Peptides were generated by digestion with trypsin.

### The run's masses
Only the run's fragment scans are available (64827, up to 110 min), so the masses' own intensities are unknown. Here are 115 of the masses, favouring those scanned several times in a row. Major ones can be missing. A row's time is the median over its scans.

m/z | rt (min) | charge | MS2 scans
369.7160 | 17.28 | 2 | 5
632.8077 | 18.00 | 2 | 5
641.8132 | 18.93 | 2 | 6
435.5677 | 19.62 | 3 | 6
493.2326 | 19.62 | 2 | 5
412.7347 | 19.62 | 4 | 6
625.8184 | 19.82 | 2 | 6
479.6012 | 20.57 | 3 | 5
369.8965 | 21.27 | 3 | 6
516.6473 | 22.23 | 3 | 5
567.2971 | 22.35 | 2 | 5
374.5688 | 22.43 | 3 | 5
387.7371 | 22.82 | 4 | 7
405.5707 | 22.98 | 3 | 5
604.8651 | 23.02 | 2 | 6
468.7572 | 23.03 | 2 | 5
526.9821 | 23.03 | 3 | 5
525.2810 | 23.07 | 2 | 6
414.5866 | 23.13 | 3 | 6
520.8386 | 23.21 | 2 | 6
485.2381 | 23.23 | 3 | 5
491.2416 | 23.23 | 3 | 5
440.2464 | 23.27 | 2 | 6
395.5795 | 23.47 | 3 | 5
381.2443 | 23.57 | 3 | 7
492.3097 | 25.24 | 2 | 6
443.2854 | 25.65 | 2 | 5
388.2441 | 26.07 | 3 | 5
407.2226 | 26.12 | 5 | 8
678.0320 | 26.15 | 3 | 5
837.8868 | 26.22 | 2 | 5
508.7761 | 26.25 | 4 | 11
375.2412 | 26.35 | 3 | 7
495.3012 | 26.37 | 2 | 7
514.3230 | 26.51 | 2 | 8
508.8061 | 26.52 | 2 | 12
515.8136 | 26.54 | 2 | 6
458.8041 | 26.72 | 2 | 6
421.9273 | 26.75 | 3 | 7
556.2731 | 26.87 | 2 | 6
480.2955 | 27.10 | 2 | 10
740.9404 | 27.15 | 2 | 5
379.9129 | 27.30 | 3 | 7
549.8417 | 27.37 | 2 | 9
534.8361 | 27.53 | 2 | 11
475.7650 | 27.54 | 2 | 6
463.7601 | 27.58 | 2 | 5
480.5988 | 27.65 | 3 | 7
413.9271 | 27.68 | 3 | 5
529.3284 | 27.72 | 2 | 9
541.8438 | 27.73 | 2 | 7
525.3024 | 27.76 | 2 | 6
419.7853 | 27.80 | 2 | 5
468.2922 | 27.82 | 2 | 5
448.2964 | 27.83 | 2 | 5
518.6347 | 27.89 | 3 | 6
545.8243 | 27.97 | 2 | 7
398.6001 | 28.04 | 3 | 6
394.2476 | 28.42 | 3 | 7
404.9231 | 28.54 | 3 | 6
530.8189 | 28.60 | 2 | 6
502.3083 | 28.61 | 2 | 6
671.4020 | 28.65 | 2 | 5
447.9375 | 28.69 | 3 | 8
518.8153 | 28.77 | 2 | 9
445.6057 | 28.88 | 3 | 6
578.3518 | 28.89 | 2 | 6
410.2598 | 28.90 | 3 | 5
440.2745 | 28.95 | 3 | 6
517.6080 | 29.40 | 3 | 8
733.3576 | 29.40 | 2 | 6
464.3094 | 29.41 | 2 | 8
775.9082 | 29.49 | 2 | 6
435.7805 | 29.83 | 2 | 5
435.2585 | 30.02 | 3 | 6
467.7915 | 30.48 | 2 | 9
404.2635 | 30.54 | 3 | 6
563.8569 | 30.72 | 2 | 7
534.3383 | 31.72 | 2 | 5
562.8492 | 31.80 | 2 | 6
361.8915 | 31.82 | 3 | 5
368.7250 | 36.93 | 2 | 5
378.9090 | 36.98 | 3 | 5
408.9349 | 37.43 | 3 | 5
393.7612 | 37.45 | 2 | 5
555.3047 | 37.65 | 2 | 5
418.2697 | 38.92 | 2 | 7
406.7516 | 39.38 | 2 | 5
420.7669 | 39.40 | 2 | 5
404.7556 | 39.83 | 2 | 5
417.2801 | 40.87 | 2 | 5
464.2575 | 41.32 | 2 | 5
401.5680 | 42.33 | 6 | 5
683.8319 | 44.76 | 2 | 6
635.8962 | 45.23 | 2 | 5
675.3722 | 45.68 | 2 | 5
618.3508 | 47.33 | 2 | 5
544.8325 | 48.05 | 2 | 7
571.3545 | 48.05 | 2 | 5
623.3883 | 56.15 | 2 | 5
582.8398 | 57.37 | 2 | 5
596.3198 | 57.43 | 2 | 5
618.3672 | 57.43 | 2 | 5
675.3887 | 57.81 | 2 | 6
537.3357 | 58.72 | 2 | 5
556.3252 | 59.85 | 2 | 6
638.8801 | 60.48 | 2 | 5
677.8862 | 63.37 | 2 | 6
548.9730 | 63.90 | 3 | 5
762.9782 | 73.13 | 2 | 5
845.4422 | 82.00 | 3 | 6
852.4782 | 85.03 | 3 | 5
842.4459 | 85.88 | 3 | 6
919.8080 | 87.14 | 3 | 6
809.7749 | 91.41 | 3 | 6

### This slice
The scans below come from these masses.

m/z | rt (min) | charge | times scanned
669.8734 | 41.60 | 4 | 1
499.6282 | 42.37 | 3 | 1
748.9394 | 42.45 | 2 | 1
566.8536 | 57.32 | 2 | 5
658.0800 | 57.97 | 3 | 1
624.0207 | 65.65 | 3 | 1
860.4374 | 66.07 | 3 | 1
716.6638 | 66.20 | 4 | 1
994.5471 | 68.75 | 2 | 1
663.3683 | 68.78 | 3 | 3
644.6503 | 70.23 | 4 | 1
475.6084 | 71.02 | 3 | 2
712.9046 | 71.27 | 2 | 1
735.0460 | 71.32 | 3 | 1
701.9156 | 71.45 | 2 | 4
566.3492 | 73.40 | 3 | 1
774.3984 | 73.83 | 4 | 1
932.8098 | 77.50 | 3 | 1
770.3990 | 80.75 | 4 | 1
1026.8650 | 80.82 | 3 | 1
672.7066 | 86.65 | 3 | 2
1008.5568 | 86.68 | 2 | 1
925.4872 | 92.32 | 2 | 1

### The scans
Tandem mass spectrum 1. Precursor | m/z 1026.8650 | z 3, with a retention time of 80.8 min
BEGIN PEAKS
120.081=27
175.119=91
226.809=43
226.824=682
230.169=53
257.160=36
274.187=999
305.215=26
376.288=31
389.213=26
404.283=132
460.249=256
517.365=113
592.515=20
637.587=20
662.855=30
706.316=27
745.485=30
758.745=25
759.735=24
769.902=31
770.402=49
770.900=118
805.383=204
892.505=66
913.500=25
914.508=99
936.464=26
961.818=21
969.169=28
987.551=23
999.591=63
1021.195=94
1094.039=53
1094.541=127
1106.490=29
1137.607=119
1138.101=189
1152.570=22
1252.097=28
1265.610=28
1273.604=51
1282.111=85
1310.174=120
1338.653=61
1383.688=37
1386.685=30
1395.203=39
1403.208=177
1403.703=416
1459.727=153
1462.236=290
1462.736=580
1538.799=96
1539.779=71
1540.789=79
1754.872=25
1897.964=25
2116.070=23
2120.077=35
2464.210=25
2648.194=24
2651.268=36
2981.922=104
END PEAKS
Matched peaks: y1 +R (175.119); y2 +V (274.187); y3 +D (389.213); y4 +A (460.249); y6 +MD (706.316); y7 +V (805.383); y9 +WD (1106.490); y10 +K[TMTpro] (1538.799); y10^2 (769.902); y12 +TD (1754.872); y15^2 +RFE (1094.039); b1 +[TMTpro]-V (404.283); b2 +L (517.365); b5 +PYD (892.505); b8^2 +RFE (662.855); b10 +TD (1540.789); b10^2 (770.900); b13^2 +K[TMTpro]WD (1137.607); b16^2 +VMD (1310.174); b18^2 +AD (1403.208); y2-NH3 (257.160); a1 (376.288); precursor-NH3^3 (1021.195); imm. F (120.081); intact tag (305.215); y10^2+i (770.402); y15^2+i (1094.541); b13^2+i (1138.101); b18^2+i (1403.703)
Peptide call: [TMTpro]-VLPYDRFETDK[TMTpro]WDVMDADVR [0.99]

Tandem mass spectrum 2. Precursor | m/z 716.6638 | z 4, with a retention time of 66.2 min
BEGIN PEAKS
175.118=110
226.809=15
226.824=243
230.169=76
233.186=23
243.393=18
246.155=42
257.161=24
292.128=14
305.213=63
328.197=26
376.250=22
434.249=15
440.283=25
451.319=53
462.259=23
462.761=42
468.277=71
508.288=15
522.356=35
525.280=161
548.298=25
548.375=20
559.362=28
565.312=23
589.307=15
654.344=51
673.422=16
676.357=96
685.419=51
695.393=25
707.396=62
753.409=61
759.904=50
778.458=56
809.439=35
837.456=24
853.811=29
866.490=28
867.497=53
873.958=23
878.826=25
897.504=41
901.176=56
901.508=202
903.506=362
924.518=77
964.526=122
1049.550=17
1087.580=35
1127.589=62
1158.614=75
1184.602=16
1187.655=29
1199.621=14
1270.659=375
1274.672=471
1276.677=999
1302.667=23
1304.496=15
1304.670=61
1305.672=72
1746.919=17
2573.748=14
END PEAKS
Matched peaks: y1 +K[TMTpro] (451.319); y2 +A (522.356); y3 +Y (685.419); y4^2 +K[TMTpro] (559.362); y6^2 +VE (673.422); b7 (1049.550); b7^2 (525.280); b8^2 +Q (589.307); b9 +V (1276.677); b11^2 +EL (759.904); b12^2 +V (809.439); b13 +E (1746.919); b13^2 (873.958); intact tag (305.213)
Peptide call: [TMTpro]-LSGRSEDQVELVEK[TMTpro]YAK[TMTpro] [0.98]
Another precursor seems to contribute: [TMTpro]-YGEVIGYAVR, 2+, precursor 715.90. Ions: y1 (175.118); y4 (508.288); y5 (565.312); b3 (654.344); b4 (753.409); b5 (866.490)

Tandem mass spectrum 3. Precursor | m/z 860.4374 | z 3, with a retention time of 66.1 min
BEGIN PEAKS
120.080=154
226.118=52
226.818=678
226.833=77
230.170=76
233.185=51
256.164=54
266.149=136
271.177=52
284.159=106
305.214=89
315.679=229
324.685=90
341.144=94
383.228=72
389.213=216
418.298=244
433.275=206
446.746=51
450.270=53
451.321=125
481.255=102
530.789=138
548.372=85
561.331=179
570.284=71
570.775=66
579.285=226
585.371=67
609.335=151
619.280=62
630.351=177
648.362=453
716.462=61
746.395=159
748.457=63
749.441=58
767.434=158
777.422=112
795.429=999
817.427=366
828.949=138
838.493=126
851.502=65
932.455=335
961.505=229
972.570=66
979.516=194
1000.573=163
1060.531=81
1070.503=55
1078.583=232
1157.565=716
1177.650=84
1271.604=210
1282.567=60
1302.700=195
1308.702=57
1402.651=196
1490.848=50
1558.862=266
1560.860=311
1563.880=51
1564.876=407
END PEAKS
Matched peaks: y5 (609.335); y6 +H (746.395); y7 +A (817.427); y8 +D (932.455); y10 +PQ (1157.565); y10^2 (579.285); y11 +N (1271.604); y12 +M (1402.651); b1 +[TMTpro]-Q (433.275); b2 +Q (561.331); b3 +S (648.362); b4 +F (795.429); b6 +PS (979.516); b7 +V (1078.583); b8 +V (1177.650); b9 +M (1308.702); y2-NH3 (271.177); y10-H2O^2 (570.284); y10-NH3^2 (570.775); b3-H2O (630.351); b4-H2O (777.422); b6-H2O (961.505); a4 (767.434); internal-PQ (226.118); internal-PSV-H2O (266.149); internal-PSV (284.159); internal-PQD (341.144); internal-PSVV (383.228); imm. F (120.080); intact tag (305.214)
Peptide call: [TMTpro]-QQSFPSVVMNPQDAHSAYIR [0.99]

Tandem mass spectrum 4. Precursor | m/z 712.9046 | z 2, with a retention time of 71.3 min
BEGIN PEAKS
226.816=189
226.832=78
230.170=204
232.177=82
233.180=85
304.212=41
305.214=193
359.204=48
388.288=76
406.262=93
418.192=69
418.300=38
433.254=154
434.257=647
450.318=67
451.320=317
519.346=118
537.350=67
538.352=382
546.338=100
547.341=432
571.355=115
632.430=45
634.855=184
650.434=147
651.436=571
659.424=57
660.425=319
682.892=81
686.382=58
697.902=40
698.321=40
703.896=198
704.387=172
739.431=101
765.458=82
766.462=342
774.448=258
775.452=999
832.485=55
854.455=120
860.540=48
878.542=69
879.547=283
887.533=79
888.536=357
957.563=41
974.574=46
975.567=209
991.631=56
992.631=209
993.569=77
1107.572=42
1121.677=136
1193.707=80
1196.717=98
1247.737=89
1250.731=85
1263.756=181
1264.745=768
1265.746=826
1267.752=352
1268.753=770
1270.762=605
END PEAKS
Matched peaks: none
Peptide call: unassigned

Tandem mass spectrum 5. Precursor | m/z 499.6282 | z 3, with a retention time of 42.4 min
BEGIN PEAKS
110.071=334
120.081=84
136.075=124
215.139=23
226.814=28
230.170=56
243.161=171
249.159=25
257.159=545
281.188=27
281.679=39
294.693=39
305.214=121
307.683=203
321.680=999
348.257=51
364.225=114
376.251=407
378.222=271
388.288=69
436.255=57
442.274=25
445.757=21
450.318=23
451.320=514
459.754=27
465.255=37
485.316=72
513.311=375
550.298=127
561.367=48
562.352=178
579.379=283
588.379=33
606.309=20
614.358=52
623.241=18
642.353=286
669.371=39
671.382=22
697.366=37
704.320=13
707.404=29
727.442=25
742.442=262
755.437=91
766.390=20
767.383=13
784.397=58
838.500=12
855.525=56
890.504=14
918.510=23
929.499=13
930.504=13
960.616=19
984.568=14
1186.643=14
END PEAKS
Matched peaks: y1 +K[TMTpro] (451.320); y2 +Q (579.379); y3 +Y (742.442); y4 +L (855.525); y5 +E (984.568); b1 +[TMTpro]-A (376.251); b2 +H (513.311); b2^2 (257.159); b3 +E (642.353); b3^2 (321.680); b4 +L (755.437); b4^2 (378.222); b5^2 +Y (459.754); y2-H2O (561.367); y2-NH3 (562.352); y2-NH3^2 (281.679); y4-NH3 (838.500); a1 (348.257); a2 (485.316); a3 (614.358); a4 (727.442); imm. H (110.071); imm. Y (136.075); intact tag (305.214)
Peptide call: [TMTpro]-AHELYQK[TMTpro] [0.99]

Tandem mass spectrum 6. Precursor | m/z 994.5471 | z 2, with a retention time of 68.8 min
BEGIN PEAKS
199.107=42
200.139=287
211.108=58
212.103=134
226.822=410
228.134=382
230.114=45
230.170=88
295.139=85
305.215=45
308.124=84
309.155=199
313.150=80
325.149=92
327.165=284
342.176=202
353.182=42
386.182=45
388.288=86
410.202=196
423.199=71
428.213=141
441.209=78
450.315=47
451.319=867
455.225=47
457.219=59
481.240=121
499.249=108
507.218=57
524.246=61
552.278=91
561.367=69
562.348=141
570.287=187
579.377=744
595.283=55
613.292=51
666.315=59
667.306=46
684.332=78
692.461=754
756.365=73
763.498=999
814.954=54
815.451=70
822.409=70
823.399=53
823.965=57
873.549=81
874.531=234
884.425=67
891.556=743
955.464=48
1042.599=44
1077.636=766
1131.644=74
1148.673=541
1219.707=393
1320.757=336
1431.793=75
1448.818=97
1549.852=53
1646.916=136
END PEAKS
Matched peaks: y1 +K[TMTpro] (451.319); y2 +Q (579.377); y3 +L (692.461); y4 +A (763.498); y5 +Q (891.556); y6 +W (1077.636); y7 +A (1148.673); y8 +A (1219.707); y9 +T (1320.757); y10 +Q (1448.818); y11 +T (1549.852); y12 +P (1646.916); y12^2 (823.965); b2 +NI (228.134); b3 +N (342.176); y2-H2O (561.367); y2-NH3 (562.348); y5-NH3 (874.531); y7-NH3 (1131.644); y10-NH3 (1431.793); y12-H2O^2 (814.954); y12-NH3^2 (815.451); b2-NH3 (211.108); b3-NH3 (325.149); b8-H2O (822.409); b8-NH3 (823.399); a2 (200.139); internal-PT (199.107); internal-NP (212.103); internal-TQ (230.114); internal-NPT-H2O (295.139); internal-PTQ-H2O (309.155); internal-NPT (313.150); internal-PTQ (327.165); internal-AWQ (386.182); internal-PTQT (428.213); internal-NPTQ (441.209); internal-AAWQ (457.219); internal-PTQTA (499.249); internal-PTQTAA (570.287); intact tag (305.215)
Peptide call: NINPTQTAAWQALQK[TMTpro] [0.99]

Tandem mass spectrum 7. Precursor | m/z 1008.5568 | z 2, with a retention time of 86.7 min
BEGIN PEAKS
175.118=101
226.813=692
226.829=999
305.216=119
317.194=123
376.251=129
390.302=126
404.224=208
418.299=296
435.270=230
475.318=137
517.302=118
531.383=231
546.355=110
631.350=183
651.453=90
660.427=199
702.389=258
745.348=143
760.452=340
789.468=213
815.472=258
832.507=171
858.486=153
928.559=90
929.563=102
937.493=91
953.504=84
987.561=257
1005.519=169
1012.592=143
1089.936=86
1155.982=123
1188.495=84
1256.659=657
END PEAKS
Matched peaks: y1 +R (175.118); y3 +FL (435.270); y9 (987.561); y12 +PGD (1256.659); b1 +[TMTpro]-A (376.251); b2 +V (475.318); b3 +A (546.355); b5 +VD (760.452); intact tag (305.216)
Peptide call: [TMTpro]-AVAVDPGDAGPVIDFLR [0.90]

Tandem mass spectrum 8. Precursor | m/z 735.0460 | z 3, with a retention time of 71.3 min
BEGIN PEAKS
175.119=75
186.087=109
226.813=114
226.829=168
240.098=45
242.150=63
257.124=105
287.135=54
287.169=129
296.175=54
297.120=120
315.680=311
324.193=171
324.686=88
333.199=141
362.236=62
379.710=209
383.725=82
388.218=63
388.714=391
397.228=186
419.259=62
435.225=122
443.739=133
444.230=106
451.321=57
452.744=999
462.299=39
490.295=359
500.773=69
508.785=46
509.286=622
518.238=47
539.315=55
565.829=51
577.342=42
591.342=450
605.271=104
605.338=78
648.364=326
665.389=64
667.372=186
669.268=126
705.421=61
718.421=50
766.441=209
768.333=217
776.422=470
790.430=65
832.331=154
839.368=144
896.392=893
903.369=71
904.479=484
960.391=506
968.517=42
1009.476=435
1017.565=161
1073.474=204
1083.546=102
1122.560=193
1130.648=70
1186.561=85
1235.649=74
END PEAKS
Matched peaks: y1 +R (175.119); y5 (669.268); y6 +Y (832.331); y7 +A (903.369); y8 +G (960.391); y9 +L (1073.474); y10 +L (1186.561); b1 +[TMTpro]-G (362.236); b2 +Q (490.295); b3 +T (591.342); b4 +G (648.364); b5 +Q (776.422); b6 +Q (904.479); b7 +L (1017.565); b8 +L (1130.648); y4-CH4SO (518.238); y5-CH4SO (605.271); y6-CH4SO (768.333); y7-CH4SO (839.368); y8-CH4SO (896.392); y9-CH4SO (1009.476); y10-CH4SO (1122.560); y11-CH4SO (1235.649); a2 (462.299); internal-LGA (242.150); internal-QTG (287.135)
Peptide call: [TMTpro]-GQTGQQLLLGAYSEM[Oxidation]MR [0.50] or [TMTpro]-GQTGQQLLLGAYSEMM[Oxidation]R [0.45]
The site of the modification is ambiguous.

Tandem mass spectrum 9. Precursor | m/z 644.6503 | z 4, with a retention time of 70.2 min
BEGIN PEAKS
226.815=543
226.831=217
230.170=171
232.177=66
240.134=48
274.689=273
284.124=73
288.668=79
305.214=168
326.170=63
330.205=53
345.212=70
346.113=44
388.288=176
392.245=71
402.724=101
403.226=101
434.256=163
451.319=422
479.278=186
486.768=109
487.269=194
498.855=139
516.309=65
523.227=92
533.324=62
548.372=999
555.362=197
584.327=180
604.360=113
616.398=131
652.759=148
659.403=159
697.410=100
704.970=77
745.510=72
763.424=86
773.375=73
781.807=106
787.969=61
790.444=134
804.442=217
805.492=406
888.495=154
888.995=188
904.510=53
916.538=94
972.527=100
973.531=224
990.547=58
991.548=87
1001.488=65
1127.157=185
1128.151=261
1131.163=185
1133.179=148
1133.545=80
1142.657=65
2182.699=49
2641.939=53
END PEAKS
Matched peaks: y1 +K[TMTpro] (451.319); y3^2 +LK[TMTpro] (498.855); y7^2 (704.970); y9^3 +K[TMTpro]D (652.759); b1 +[TMTpro]-E (434.256); b5^2 (584.327); b7^2 +II (697.410); b9^2 +AD (790.444); intact tag (305.214)
Peptide call: [TMTpro]-EADK[TMTpro]DIIADLK[TMTpro]K[TMTpro] [0.99]

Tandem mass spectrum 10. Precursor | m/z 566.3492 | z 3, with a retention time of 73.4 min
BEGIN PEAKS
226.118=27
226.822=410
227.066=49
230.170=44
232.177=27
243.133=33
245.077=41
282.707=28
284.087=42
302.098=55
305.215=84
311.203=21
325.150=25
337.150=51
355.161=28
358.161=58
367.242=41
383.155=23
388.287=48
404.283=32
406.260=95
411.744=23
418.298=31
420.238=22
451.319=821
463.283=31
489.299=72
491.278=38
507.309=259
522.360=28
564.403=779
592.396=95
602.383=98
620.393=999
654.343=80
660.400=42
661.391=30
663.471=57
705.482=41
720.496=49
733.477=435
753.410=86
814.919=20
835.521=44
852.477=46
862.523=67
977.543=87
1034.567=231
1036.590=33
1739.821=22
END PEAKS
Matched peaks: y1 +K[TMTpro] (451.319); y2 +L (564.403); y2^2 (282.707); y3 +V (663.471); y4 +G (720.496); y5 +N[Deamidated] (835.521); b1 +[TMTpro]-T (406.260); b2 +T (507.309); b3 +L (620.393); b4 +I (733.477); b5 +E (862.523); b6 +N[Deamidated] (977.543); b7 +G (1034.567); b2-H2O (489.299); b3-H2O (602.383); a3 (592.396); a4 (705.482); internal-EN[Deamidated]-H2O (227.066); internal-IE (243.133); internal-EN[Deamidated] (245.077); internal-EN[Deamidated]G-H2O (284.087); internal-EN[Deamidated]G (302.098); internal-IEN[Deamidated] (358.161); intact tag (305.215)
Peptide call: [TMTpro]-TTLIEN[Deamidated]GVLK[TMTpro] [0.99]

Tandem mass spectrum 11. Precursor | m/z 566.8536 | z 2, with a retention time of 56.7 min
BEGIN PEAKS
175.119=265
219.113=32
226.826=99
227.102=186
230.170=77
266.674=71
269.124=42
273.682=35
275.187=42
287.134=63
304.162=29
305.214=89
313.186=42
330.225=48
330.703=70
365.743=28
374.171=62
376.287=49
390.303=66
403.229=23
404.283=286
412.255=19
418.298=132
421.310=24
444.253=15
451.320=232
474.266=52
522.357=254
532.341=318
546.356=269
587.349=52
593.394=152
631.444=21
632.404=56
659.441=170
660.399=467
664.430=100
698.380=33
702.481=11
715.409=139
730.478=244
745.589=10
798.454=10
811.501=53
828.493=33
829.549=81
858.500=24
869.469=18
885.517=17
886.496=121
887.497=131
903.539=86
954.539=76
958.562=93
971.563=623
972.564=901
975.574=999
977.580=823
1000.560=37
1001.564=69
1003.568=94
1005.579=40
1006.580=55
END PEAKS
Matched peaks: y1 +R (175.119); y2 +E (304.162); y3 +V (403.229); y4 +A (474.266); y5 +I (587.349); y6 +Q (715.409); b1 +[TMTpro]-I (418.298); b2 +Q (546.356); b3 +I (659.441); b4 +A (730.478); b5 +V (829.549); y2-NH3 (287.134); y6-NH3 (698.380); a1 (390.303); a3 (631.444); a4 (702.481); intact tag (305.214)
Peptide call: [TMTpro]-IQIAVER [0.99]

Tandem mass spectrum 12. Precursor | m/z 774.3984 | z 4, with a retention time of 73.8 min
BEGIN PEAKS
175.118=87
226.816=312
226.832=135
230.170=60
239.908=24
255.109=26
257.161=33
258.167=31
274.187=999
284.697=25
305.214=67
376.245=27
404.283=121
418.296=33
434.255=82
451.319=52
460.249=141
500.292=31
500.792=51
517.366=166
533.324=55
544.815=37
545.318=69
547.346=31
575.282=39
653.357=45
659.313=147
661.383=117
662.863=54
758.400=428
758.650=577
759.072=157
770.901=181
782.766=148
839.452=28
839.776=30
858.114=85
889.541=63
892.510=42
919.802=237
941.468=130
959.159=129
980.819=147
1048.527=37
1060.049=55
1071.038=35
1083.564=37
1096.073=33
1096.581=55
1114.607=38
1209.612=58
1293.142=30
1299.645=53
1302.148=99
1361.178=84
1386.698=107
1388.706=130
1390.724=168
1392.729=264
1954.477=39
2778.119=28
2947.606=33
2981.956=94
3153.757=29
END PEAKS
Relative to scan 1, the neutral mass is about 15.99 Da heavier. The peaks in common include scan 1's b1, b2, b5, b8^2, b10^2, y1, y2 and y4.
Matched peaks: y1 +R (175.118); y2 +V (274.187); y4 +AD (460.249); y5 +D (575.282); b1 +[TMTpro]-V (404.283); b2 +L (517.366); b5 +PYD (892.510); b8^2 +RFE (662.863); b10^2 +TD (770.901); y2-NH3 (257.161); precursor-CH4SO^4 (758.400); intact tag (305.214); precursor-CH4SO^4+i (758.650)
Peptide call: [TMTpro]-VLPYDRFETDK[TMTpro]WDVM[Oxidation]DADVR [0.90]

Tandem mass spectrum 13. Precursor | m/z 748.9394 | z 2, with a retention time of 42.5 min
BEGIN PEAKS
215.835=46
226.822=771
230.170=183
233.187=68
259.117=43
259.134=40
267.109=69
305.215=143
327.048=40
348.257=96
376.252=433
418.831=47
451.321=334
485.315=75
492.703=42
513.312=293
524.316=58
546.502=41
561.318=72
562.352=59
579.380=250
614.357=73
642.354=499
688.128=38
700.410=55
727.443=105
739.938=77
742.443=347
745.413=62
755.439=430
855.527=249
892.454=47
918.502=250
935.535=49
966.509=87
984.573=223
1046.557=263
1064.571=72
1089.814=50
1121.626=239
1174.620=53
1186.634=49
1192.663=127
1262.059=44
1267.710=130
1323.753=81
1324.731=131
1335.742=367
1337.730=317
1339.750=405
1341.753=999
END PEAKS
The same neutral mass as scan 5, in a different charge state and at about the same time. The peaks in common include scan 5's b2, b3, b4, y1, y2, y3, y4 and y5.
Matched peaks: y1 +K[TMTpro] (451.321); y2 +Q (579.380); y3 +Y (742.443); y4 +L (855.527); y5 +E (984.573); y6 +H (1121.626); y6^2 (561.318); b1 +[TMTpro]-A (376.252); b2 +H (513.312); b3 +E (642.354); b4 +L (755.439); b5 +Y (918.502); b6 +Q (1046.557); y2-NH3 (562.352); a1 (348.257); a2 (485.315); a3 (614.357); a4 (727.443); precursor-H2O^2 (739.938); internal-HE (267.109); intact tag (305.215)
Peptide call: [TMTpro]-AHELYQK[TMTpro] [0.99]

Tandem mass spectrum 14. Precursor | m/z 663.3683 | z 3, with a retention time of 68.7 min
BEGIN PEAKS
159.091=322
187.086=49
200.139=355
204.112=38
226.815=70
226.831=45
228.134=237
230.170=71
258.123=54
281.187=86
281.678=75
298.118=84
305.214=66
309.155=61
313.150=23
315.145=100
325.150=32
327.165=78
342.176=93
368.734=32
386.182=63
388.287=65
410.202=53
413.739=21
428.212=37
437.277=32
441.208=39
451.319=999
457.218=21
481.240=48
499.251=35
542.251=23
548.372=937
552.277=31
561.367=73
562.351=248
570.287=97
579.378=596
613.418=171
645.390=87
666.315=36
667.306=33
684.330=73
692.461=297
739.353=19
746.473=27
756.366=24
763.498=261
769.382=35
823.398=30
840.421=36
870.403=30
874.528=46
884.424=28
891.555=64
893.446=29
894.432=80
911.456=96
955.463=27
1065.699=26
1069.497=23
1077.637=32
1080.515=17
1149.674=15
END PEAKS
Same neutral mass as scan 6, in a different charge state and at about the same time. Recurring here: that scan's b2, b3, y1, y2, y3, y4, y5 and y6.
Matched peaks: y1 +K[TMTpro] (451.319); y2 +Q (579.378); y3 +L (692.461); y4 +A (763.498); y5 +Q (891.555); y6 +W (1077.637); b2 +NI (228.134); b3 +N (342.176); b7 (769.382); b8 +A (840.421); b9 +A (911.456); y2-H2O (561.367); y2-NH3 (562.351); y2-NH3^2 (281.678); y4-NH3 (746.473); y5-NH3 (874.528); b3-NH3 (325.150); b8-NH3 (823.398); b9-H2O (893.446); b9-NH3 (894.432); b10-NH3 (1080.515); a2 (200.139); internal-AW (258.123); internal-PTQ-H2O (309.155); internal-NPT (313.150); internal-WQ (315.145); internal-PTQ (327.165); internal-AWQ (386.182); internal-PTQT (428.212); internal-NPTQ (441.208); internal-AAWQ (457.218); internal-PTQTA (499.251); internal-PTQTAA (570.287); imm. W (159.091); intact tag (305.214)
Peptide call: NINPTQTAAWQALQK[TMTpro] [0.99]

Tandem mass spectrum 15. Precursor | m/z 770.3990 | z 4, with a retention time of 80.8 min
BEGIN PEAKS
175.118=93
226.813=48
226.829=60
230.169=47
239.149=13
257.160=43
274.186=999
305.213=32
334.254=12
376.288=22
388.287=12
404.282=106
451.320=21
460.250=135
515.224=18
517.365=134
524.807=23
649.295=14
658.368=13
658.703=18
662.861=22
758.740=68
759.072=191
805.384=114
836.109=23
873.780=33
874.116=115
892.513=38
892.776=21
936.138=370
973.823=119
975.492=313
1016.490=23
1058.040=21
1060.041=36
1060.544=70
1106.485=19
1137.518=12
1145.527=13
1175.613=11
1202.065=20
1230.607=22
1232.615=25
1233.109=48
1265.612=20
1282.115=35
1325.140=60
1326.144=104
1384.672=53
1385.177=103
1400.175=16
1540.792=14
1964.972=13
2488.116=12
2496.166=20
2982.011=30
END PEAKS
Same neutral mass as scan 1, in a different charge state and at about the same time. The peaks in common include that scan's b5, b8^2, b10, y1, y2, y4, y7 and y9.
Matched peaks: y1 +R (175.118); y2 +V (274.186); y4 +AD (460.250); y7 +VMD (805.384); y9 +WD (1106.485); b1 +[TMTpro]-V (404.282); b2 +L (517.365); b5 +PYD (892.513); b6^2 +R (524.807); b8^2 +FE (662.861); b10 +TD (1540.792); b11^3 +K[TMTpro] (658.368); b13^3 +WD (758.740); b16^3 +VMD (873.780); y2-NH3 (257.160); a1 (376.288); intact tag (305.213); b11^3+i (658.703)
Peptide call: [TMTpro]-VLPYDRFETDK[TMTpro]WDVMDADVR [0.99]

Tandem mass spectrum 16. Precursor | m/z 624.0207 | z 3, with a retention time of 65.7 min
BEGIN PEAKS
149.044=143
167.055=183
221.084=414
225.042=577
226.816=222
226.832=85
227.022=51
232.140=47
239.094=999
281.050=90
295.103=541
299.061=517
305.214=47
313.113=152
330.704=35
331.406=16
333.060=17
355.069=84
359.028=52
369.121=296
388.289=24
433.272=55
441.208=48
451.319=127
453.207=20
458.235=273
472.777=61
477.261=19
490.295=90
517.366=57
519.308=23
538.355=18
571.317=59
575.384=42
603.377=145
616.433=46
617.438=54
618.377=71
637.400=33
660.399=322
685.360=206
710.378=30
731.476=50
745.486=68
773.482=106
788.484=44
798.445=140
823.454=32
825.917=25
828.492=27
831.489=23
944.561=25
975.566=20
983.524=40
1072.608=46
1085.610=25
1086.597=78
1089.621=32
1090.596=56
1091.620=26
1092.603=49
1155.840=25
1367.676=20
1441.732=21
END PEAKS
Matched peaks: y2 +GR (232.140); y4 +PE (458.235); y5 +I (571.317); y6 +N (685.360); y7 +I (798.445); y9 +GQ (983.524); b1 +[TMTpro]-Q (433.272); b2 +G (490.295); b3 +L (603.377); b4 +G (660.399); b5 +L (773.482); b8 +NGQ (1072.608); y4-NH3 (441.208); a3 (575.384); a5 (745.486); intact tag (305.214)
Peptide call: [TMTpro]-QGLGLNGQINIPEGR [0.99]

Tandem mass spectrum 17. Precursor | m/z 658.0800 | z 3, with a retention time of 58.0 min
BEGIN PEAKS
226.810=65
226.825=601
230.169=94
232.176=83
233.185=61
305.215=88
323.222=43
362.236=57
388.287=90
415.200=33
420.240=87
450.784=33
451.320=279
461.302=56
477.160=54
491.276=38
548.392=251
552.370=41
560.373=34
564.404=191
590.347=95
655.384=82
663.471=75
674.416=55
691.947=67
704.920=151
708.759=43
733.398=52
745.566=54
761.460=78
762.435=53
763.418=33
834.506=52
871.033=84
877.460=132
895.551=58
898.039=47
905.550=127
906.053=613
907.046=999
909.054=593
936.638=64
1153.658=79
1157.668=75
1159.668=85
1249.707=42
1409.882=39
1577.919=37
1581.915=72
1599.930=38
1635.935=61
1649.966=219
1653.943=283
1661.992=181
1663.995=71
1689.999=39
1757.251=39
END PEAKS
Matched peaks: y1 +K[TMTpro] (451.320); y2 +L (564.404); y3 +V (663.471); y4^2 +K[TMTpro] (548.392); y7^2 +TAD (691.947); b1 +[TMTpro]-G (362.236); b2 +V (461.302); b3 +E (590.347); b5 +TA (762.435); b6 +D (877.460); b7^2 +K[TMTpro] (655.384); b8^2 +V (704.920); b9^2 +L (761.460); intact tag (305.215)
Peptide call: [TMTpro]-GVETADK[TMTpro]VLK[TMTpro] [0.99]

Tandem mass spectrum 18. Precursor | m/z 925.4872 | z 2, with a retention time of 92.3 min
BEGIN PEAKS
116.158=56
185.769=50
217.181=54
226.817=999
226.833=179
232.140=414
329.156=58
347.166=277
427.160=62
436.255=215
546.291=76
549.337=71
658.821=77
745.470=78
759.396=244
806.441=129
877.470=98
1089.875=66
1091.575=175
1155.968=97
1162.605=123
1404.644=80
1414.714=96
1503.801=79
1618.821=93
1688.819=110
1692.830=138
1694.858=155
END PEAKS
Matched peaks: y2 +GR (232.140); y3 +N[Deamidated] (347.166); y7 (759.396); y13 (1414.714); b1 +[TMTpro]-M (436.255); b2 +L (549.337); b4 +QE (806.441); b5 +A (877.470); b7 +VD (1091.575); b8 +A (1162.605); b11 +LLD (1503.801); b12 +N[Deamidated] (1618.821); y3-H2O (329.156)
Peptide call: [TMTpro]-MLQEAVDALLDN[Deamidated]GR [0.99]

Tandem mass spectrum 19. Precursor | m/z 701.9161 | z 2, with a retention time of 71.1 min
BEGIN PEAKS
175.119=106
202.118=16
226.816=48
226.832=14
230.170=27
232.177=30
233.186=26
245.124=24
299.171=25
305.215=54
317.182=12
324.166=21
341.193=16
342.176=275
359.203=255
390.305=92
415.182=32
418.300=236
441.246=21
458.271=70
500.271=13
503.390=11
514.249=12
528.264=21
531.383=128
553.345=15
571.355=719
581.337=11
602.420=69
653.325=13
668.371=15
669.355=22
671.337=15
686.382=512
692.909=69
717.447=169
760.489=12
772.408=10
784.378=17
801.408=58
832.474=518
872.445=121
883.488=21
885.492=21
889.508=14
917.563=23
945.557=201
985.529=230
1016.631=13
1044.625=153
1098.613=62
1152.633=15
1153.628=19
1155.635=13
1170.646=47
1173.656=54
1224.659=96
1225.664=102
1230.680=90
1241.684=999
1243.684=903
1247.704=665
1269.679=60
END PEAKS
Matched peaks: y1 +R (175.119); y3 +PS (359.203); y4 +V (458.271); y5 +I (571.355); y6 +D (686.382); y7 +D (801.408); y8 +A (872.445); y9 +L (985.529); b1 +[TMTpro]-L (418.300); b2 +L (531.383); b3 +A (602.420); b4 +D (717.447); b5 +D (832.474); b6 +I (945.557); b7 +V (1044.625); y2-NH3 (245.124); y3-H2O (341.193); y3-NH3 (342.176); y4-NH3 (441.246); y5-H2O (553.345); y6-H2O (668.371); y6-NH3 (669.355); y7-NH3 (784.378); a1 (390.305); a2 (503.390); a6 (917.563); a7 (1016.631); precursor-H2O^2 (692.909); internal-LADD (415.182); intact tag (305.215)
Peptide call: [TMTpro]-LLADDIVPSR [0.99]

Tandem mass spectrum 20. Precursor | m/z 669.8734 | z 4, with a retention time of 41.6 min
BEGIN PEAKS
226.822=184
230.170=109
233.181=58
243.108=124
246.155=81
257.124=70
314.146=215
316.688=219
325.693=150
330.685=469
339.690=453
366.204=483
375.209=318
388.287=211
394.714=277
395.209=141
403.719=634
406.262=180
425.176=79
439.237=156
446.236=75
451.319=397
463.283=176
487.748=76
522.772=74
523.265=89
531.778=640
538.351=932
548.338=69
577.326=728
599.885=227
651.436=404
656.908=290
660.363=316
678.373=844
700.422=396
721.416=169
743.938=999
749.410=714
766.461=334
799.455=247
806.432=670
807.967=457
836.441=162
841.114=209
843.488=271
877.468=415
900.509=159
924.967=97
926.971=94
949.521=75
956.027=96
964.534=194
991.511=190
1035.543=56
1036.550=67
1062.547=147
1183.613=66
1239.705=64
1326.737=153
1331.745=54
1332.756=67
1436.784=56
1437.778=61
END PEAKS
Matched peaks: y1 +K[TMTpro] (451.319); y2 +S (538.351); y3 +L (651.436); y4 +D (766.461); y5^2 +K[TMTpro] (599.885); y6^2 +N (656.908); y7^2 +S (700.422); y8^2 +S (743.938); y9^2 +Q (807.967); y10^2 +A (843.488); y11^2 +N (900.509); y13^2 +GA (964.534); b1 +[TMTpro]-T (406.262); b2 +G (463.283); b3 +N (577.326); b4 +T (678.373); b5 +A (749.410); b6 +G (806.432); b7 +A (877.468); b8 +N (991.511); b9 +A (1062.547); y9-NH3^2 (799.455); b4-H2O (660.363); a5 (721.416); internal-GAN (243.108); internal-ANA (257.124); internal-NAQ (314.146); internal-K[TMTpro]D (548.338)
Peptide call: [TMTpro]-TGNTAGANAQSSNK[TMTpro]DLSK[TMTpro] [0.99]

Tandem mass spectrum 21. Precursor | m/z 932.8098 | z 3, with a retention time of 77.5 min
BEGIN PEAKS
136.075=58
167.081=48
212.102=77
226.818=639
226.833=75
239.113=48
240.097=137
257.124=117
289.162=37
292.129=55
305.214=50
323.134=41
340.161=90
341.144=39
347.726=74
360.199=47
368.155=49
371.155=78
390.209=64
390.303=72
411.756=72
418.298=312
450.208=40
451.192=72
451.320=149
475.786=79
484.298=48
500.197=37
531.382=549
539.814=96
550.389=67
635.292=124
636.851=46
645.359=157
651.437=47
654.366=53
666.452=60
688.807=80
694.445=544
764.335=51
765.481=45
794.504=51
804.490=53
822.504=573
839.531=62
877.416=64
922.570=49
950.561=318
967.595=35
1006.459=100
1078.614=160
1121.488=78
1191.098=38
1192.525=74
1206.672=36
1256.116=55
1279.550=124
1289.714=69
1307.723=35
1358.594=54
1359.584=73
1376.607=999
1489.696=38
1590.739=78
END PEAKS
Matched peaks: y2 +NR (289.162); y3 +T (390.209); y5 +NM (635.292); y6 +E (764.335); y7 +L (877.416); y8 +E (1006.459); y9 +D (1121.488); y10 +A (1192.525); y11 +S (1279.550); y12 +P (1376.607); y12^2 (688.807); y13 +L (1489.696); y14 +T (1590.739); b1 +[TMTpro]-I (418.298); b2 +L (531.382); b3 +Y (694.445); b4 +Q (822.504); b5 +Q (950.561); b6 +Q (1078.614); b7 +Q (1206.672); b8 +T (1307.723); y12-H2O (1358.594); y12-NH3 (1359.584); b4-H2O (804.490); b8-H2O (1289.714); a1 (390.303); a3 (666.452); a4 (794.504); a5 (922.570); internal-QQ (257.124); internal-YQ (292.129); internal-PSAD (371.155); internal-PSADE (500.197); imm. Y (136.075); intact tag (305.214)
Peptide call: [TMTpro]-ILYQQQQTLPSADELENMTNR [0.99]

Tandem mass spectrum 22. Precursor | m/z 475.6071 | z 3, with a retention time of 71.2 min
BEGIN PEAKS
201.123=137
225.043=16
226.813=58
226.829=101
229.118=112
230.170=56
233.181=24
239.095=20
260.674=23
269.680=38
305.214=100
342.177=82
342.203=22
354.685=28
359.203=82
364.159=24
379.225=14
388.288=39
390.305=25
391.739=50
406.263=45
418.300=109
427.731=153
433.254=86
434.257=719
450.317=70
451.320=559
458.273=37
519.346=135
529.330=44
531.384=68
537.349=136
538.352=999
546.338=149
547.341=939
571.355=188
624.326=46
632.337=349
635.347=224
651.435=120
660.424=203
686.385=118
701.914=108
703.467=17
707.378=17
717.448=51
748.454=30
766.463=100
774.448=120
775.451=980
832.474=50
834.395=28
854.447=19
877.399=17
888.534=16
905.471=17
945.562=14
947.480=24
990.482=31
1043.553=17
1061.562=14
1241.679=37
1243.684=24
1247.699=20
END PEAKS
Matched peaks: y3 +PSR (359.203); y4 +V (458.273); y5 +I (571.355); y6^2 +D[Cation:Na] (354.685); b1 +[TMTpro]-L (418.300); b2 +L (531.384); b4 +AD (717.448); b5 +D[Cation:Na] (854.447); y3-NH3 (342.177); y8-NH3 (877.399); y9-NH3 (990.482); a1 (390.305); intact tag (305.214)
Peptide call: [TMTpro]-LLADDIVPSR with a sodium ion in place of a proton (+21.982 Da) (unlocalised) [0.40]

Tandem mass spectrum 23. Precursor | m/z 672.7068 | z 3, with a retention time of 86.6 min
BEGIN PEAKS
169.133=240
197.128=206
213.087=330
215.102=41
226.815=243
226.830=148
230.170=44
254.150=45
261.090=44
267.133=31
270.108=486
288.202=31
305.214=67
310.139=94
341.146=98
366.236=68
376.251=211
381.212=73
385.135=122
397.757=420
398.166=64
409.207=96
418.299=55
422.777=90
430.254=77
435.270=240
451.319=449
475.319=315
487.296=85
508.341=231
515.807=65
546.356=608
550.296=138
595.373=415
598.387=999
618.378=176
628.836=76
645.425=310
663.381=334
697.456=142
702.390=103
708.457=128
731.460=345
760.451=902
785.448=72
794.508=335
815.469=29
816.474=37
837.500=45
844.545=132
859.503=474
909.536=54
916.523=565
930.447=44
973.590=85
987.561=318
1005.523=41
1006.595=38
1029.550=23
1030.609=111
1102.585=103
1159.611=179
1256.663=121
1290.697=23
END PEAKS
Same neutral mass as scan 7, at another charge and at about the same time. Recurring here: scan 7's b1, b2, b3, b5, y3, y9 and y12.
Matched peaks: y2 +LR (288.202); y3 +F (435.270); y4 +D (550.296); y5 +I (663.381); y7 +PV (859.503); y7^2 (430.254); y8 +G (916.523); y9 +A (987.561); y10 +D (1102.585); y11 +G (1159.611); y12 +P (1256.663); y12^2 (628.836); b1 +[TMTpro]-A (376.251); b2 +V (475.319); b3 +A (546.356); b4 +V (645.425); b5 +D (760.451); b8 +PGD (1029.550); internal-PV-CO (169.133); internal-PV (197.128); internal-DP (213.087); internal-VD (215.102); internal-GPV (254.150); internal-DPG (270.108); internal-PGDA (341.146); internal-DPGD (385.135); internal-PGDAG (398.166); intact tag (305.214)
Peptide call: [TMTpro]-AVAVDPGDAGPVIDFLR [0.99]

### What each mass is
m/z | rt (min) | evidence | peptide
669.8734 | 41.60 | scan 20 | [TMTpro]-TGNTAGANAQSSNK[TMTpro]DLSK[TMTpro]
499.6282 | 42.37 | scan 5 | [TMTpro]-AHELYQK[TMTpro]
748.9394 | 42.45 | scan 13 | [TMTpro]-AHELYQK[TMTpro]
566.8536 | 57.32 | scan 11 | [TMTpro]-IQIAVER
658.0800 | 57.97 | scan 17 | [TMTpro]-GVETADK[TMTpro]VLK[TMTpro]
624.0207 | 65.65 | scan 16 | [TMTpro]-QGLGLNGQINIPEGR
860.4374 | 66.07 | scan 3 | [TMTpro]-QQSFPSVVMNPQDAHSAYIR
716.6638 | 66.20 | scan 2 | [TMTpro]-LSGRSEDQVELVEK[TMTpro]YAK[TMTpro]
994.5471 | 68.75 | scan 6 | NINPTQTAAWQALQK[TMTpro]
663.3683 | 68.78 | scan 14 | NINPTQTAAWQALQK[TMTpro]
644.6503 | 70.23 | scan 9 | [TMTpro]-EADK[TMTpro]DIIADLK[TMTpro]K[TMTpro]
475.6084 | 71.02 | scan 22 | [TMTpro]-LLADDIVPSR + a sodium ion in place of a proton (+21.982 Da) (site open) (only a guess)
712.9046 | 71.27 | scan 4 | unknown
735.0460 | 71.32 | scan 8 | [TMTpro]-GQTGQQLLLGAYSEM[Oxidation]MR (site uncertain)
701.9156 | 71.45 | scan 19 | [TMTpro]-LLADDIVPSR
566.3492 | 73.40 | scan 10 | [TMTpro]-TTLIEN[Deamidated]GVLK[TMTpro]
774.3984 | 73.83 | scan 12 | [TMTpro]-VLPYDRFETDK[TMTpro]WDVM[Oxidation]DADVR
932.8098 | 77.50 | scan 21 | [TMTpro]-ILYQQQQTLPSADELENMTNR
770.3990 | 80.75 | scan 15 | [TMTpro]-VLPYDRFETDK[TMTpro]WDVMDADVR
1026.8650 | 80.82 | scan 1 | [TMTpro]-VLPYDRFETDK[TMTpro]WDVMDADVR
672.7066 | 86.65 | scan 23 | [TMTpro]-AVAVDPGDAGPVIDFLR
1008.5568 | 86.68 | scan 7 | [TMTpro]-AVAVDPGDAGPVIDFLR
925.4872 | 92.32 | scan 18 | [TMTpro]-MLQEAVDALLDN[Deamidated]GR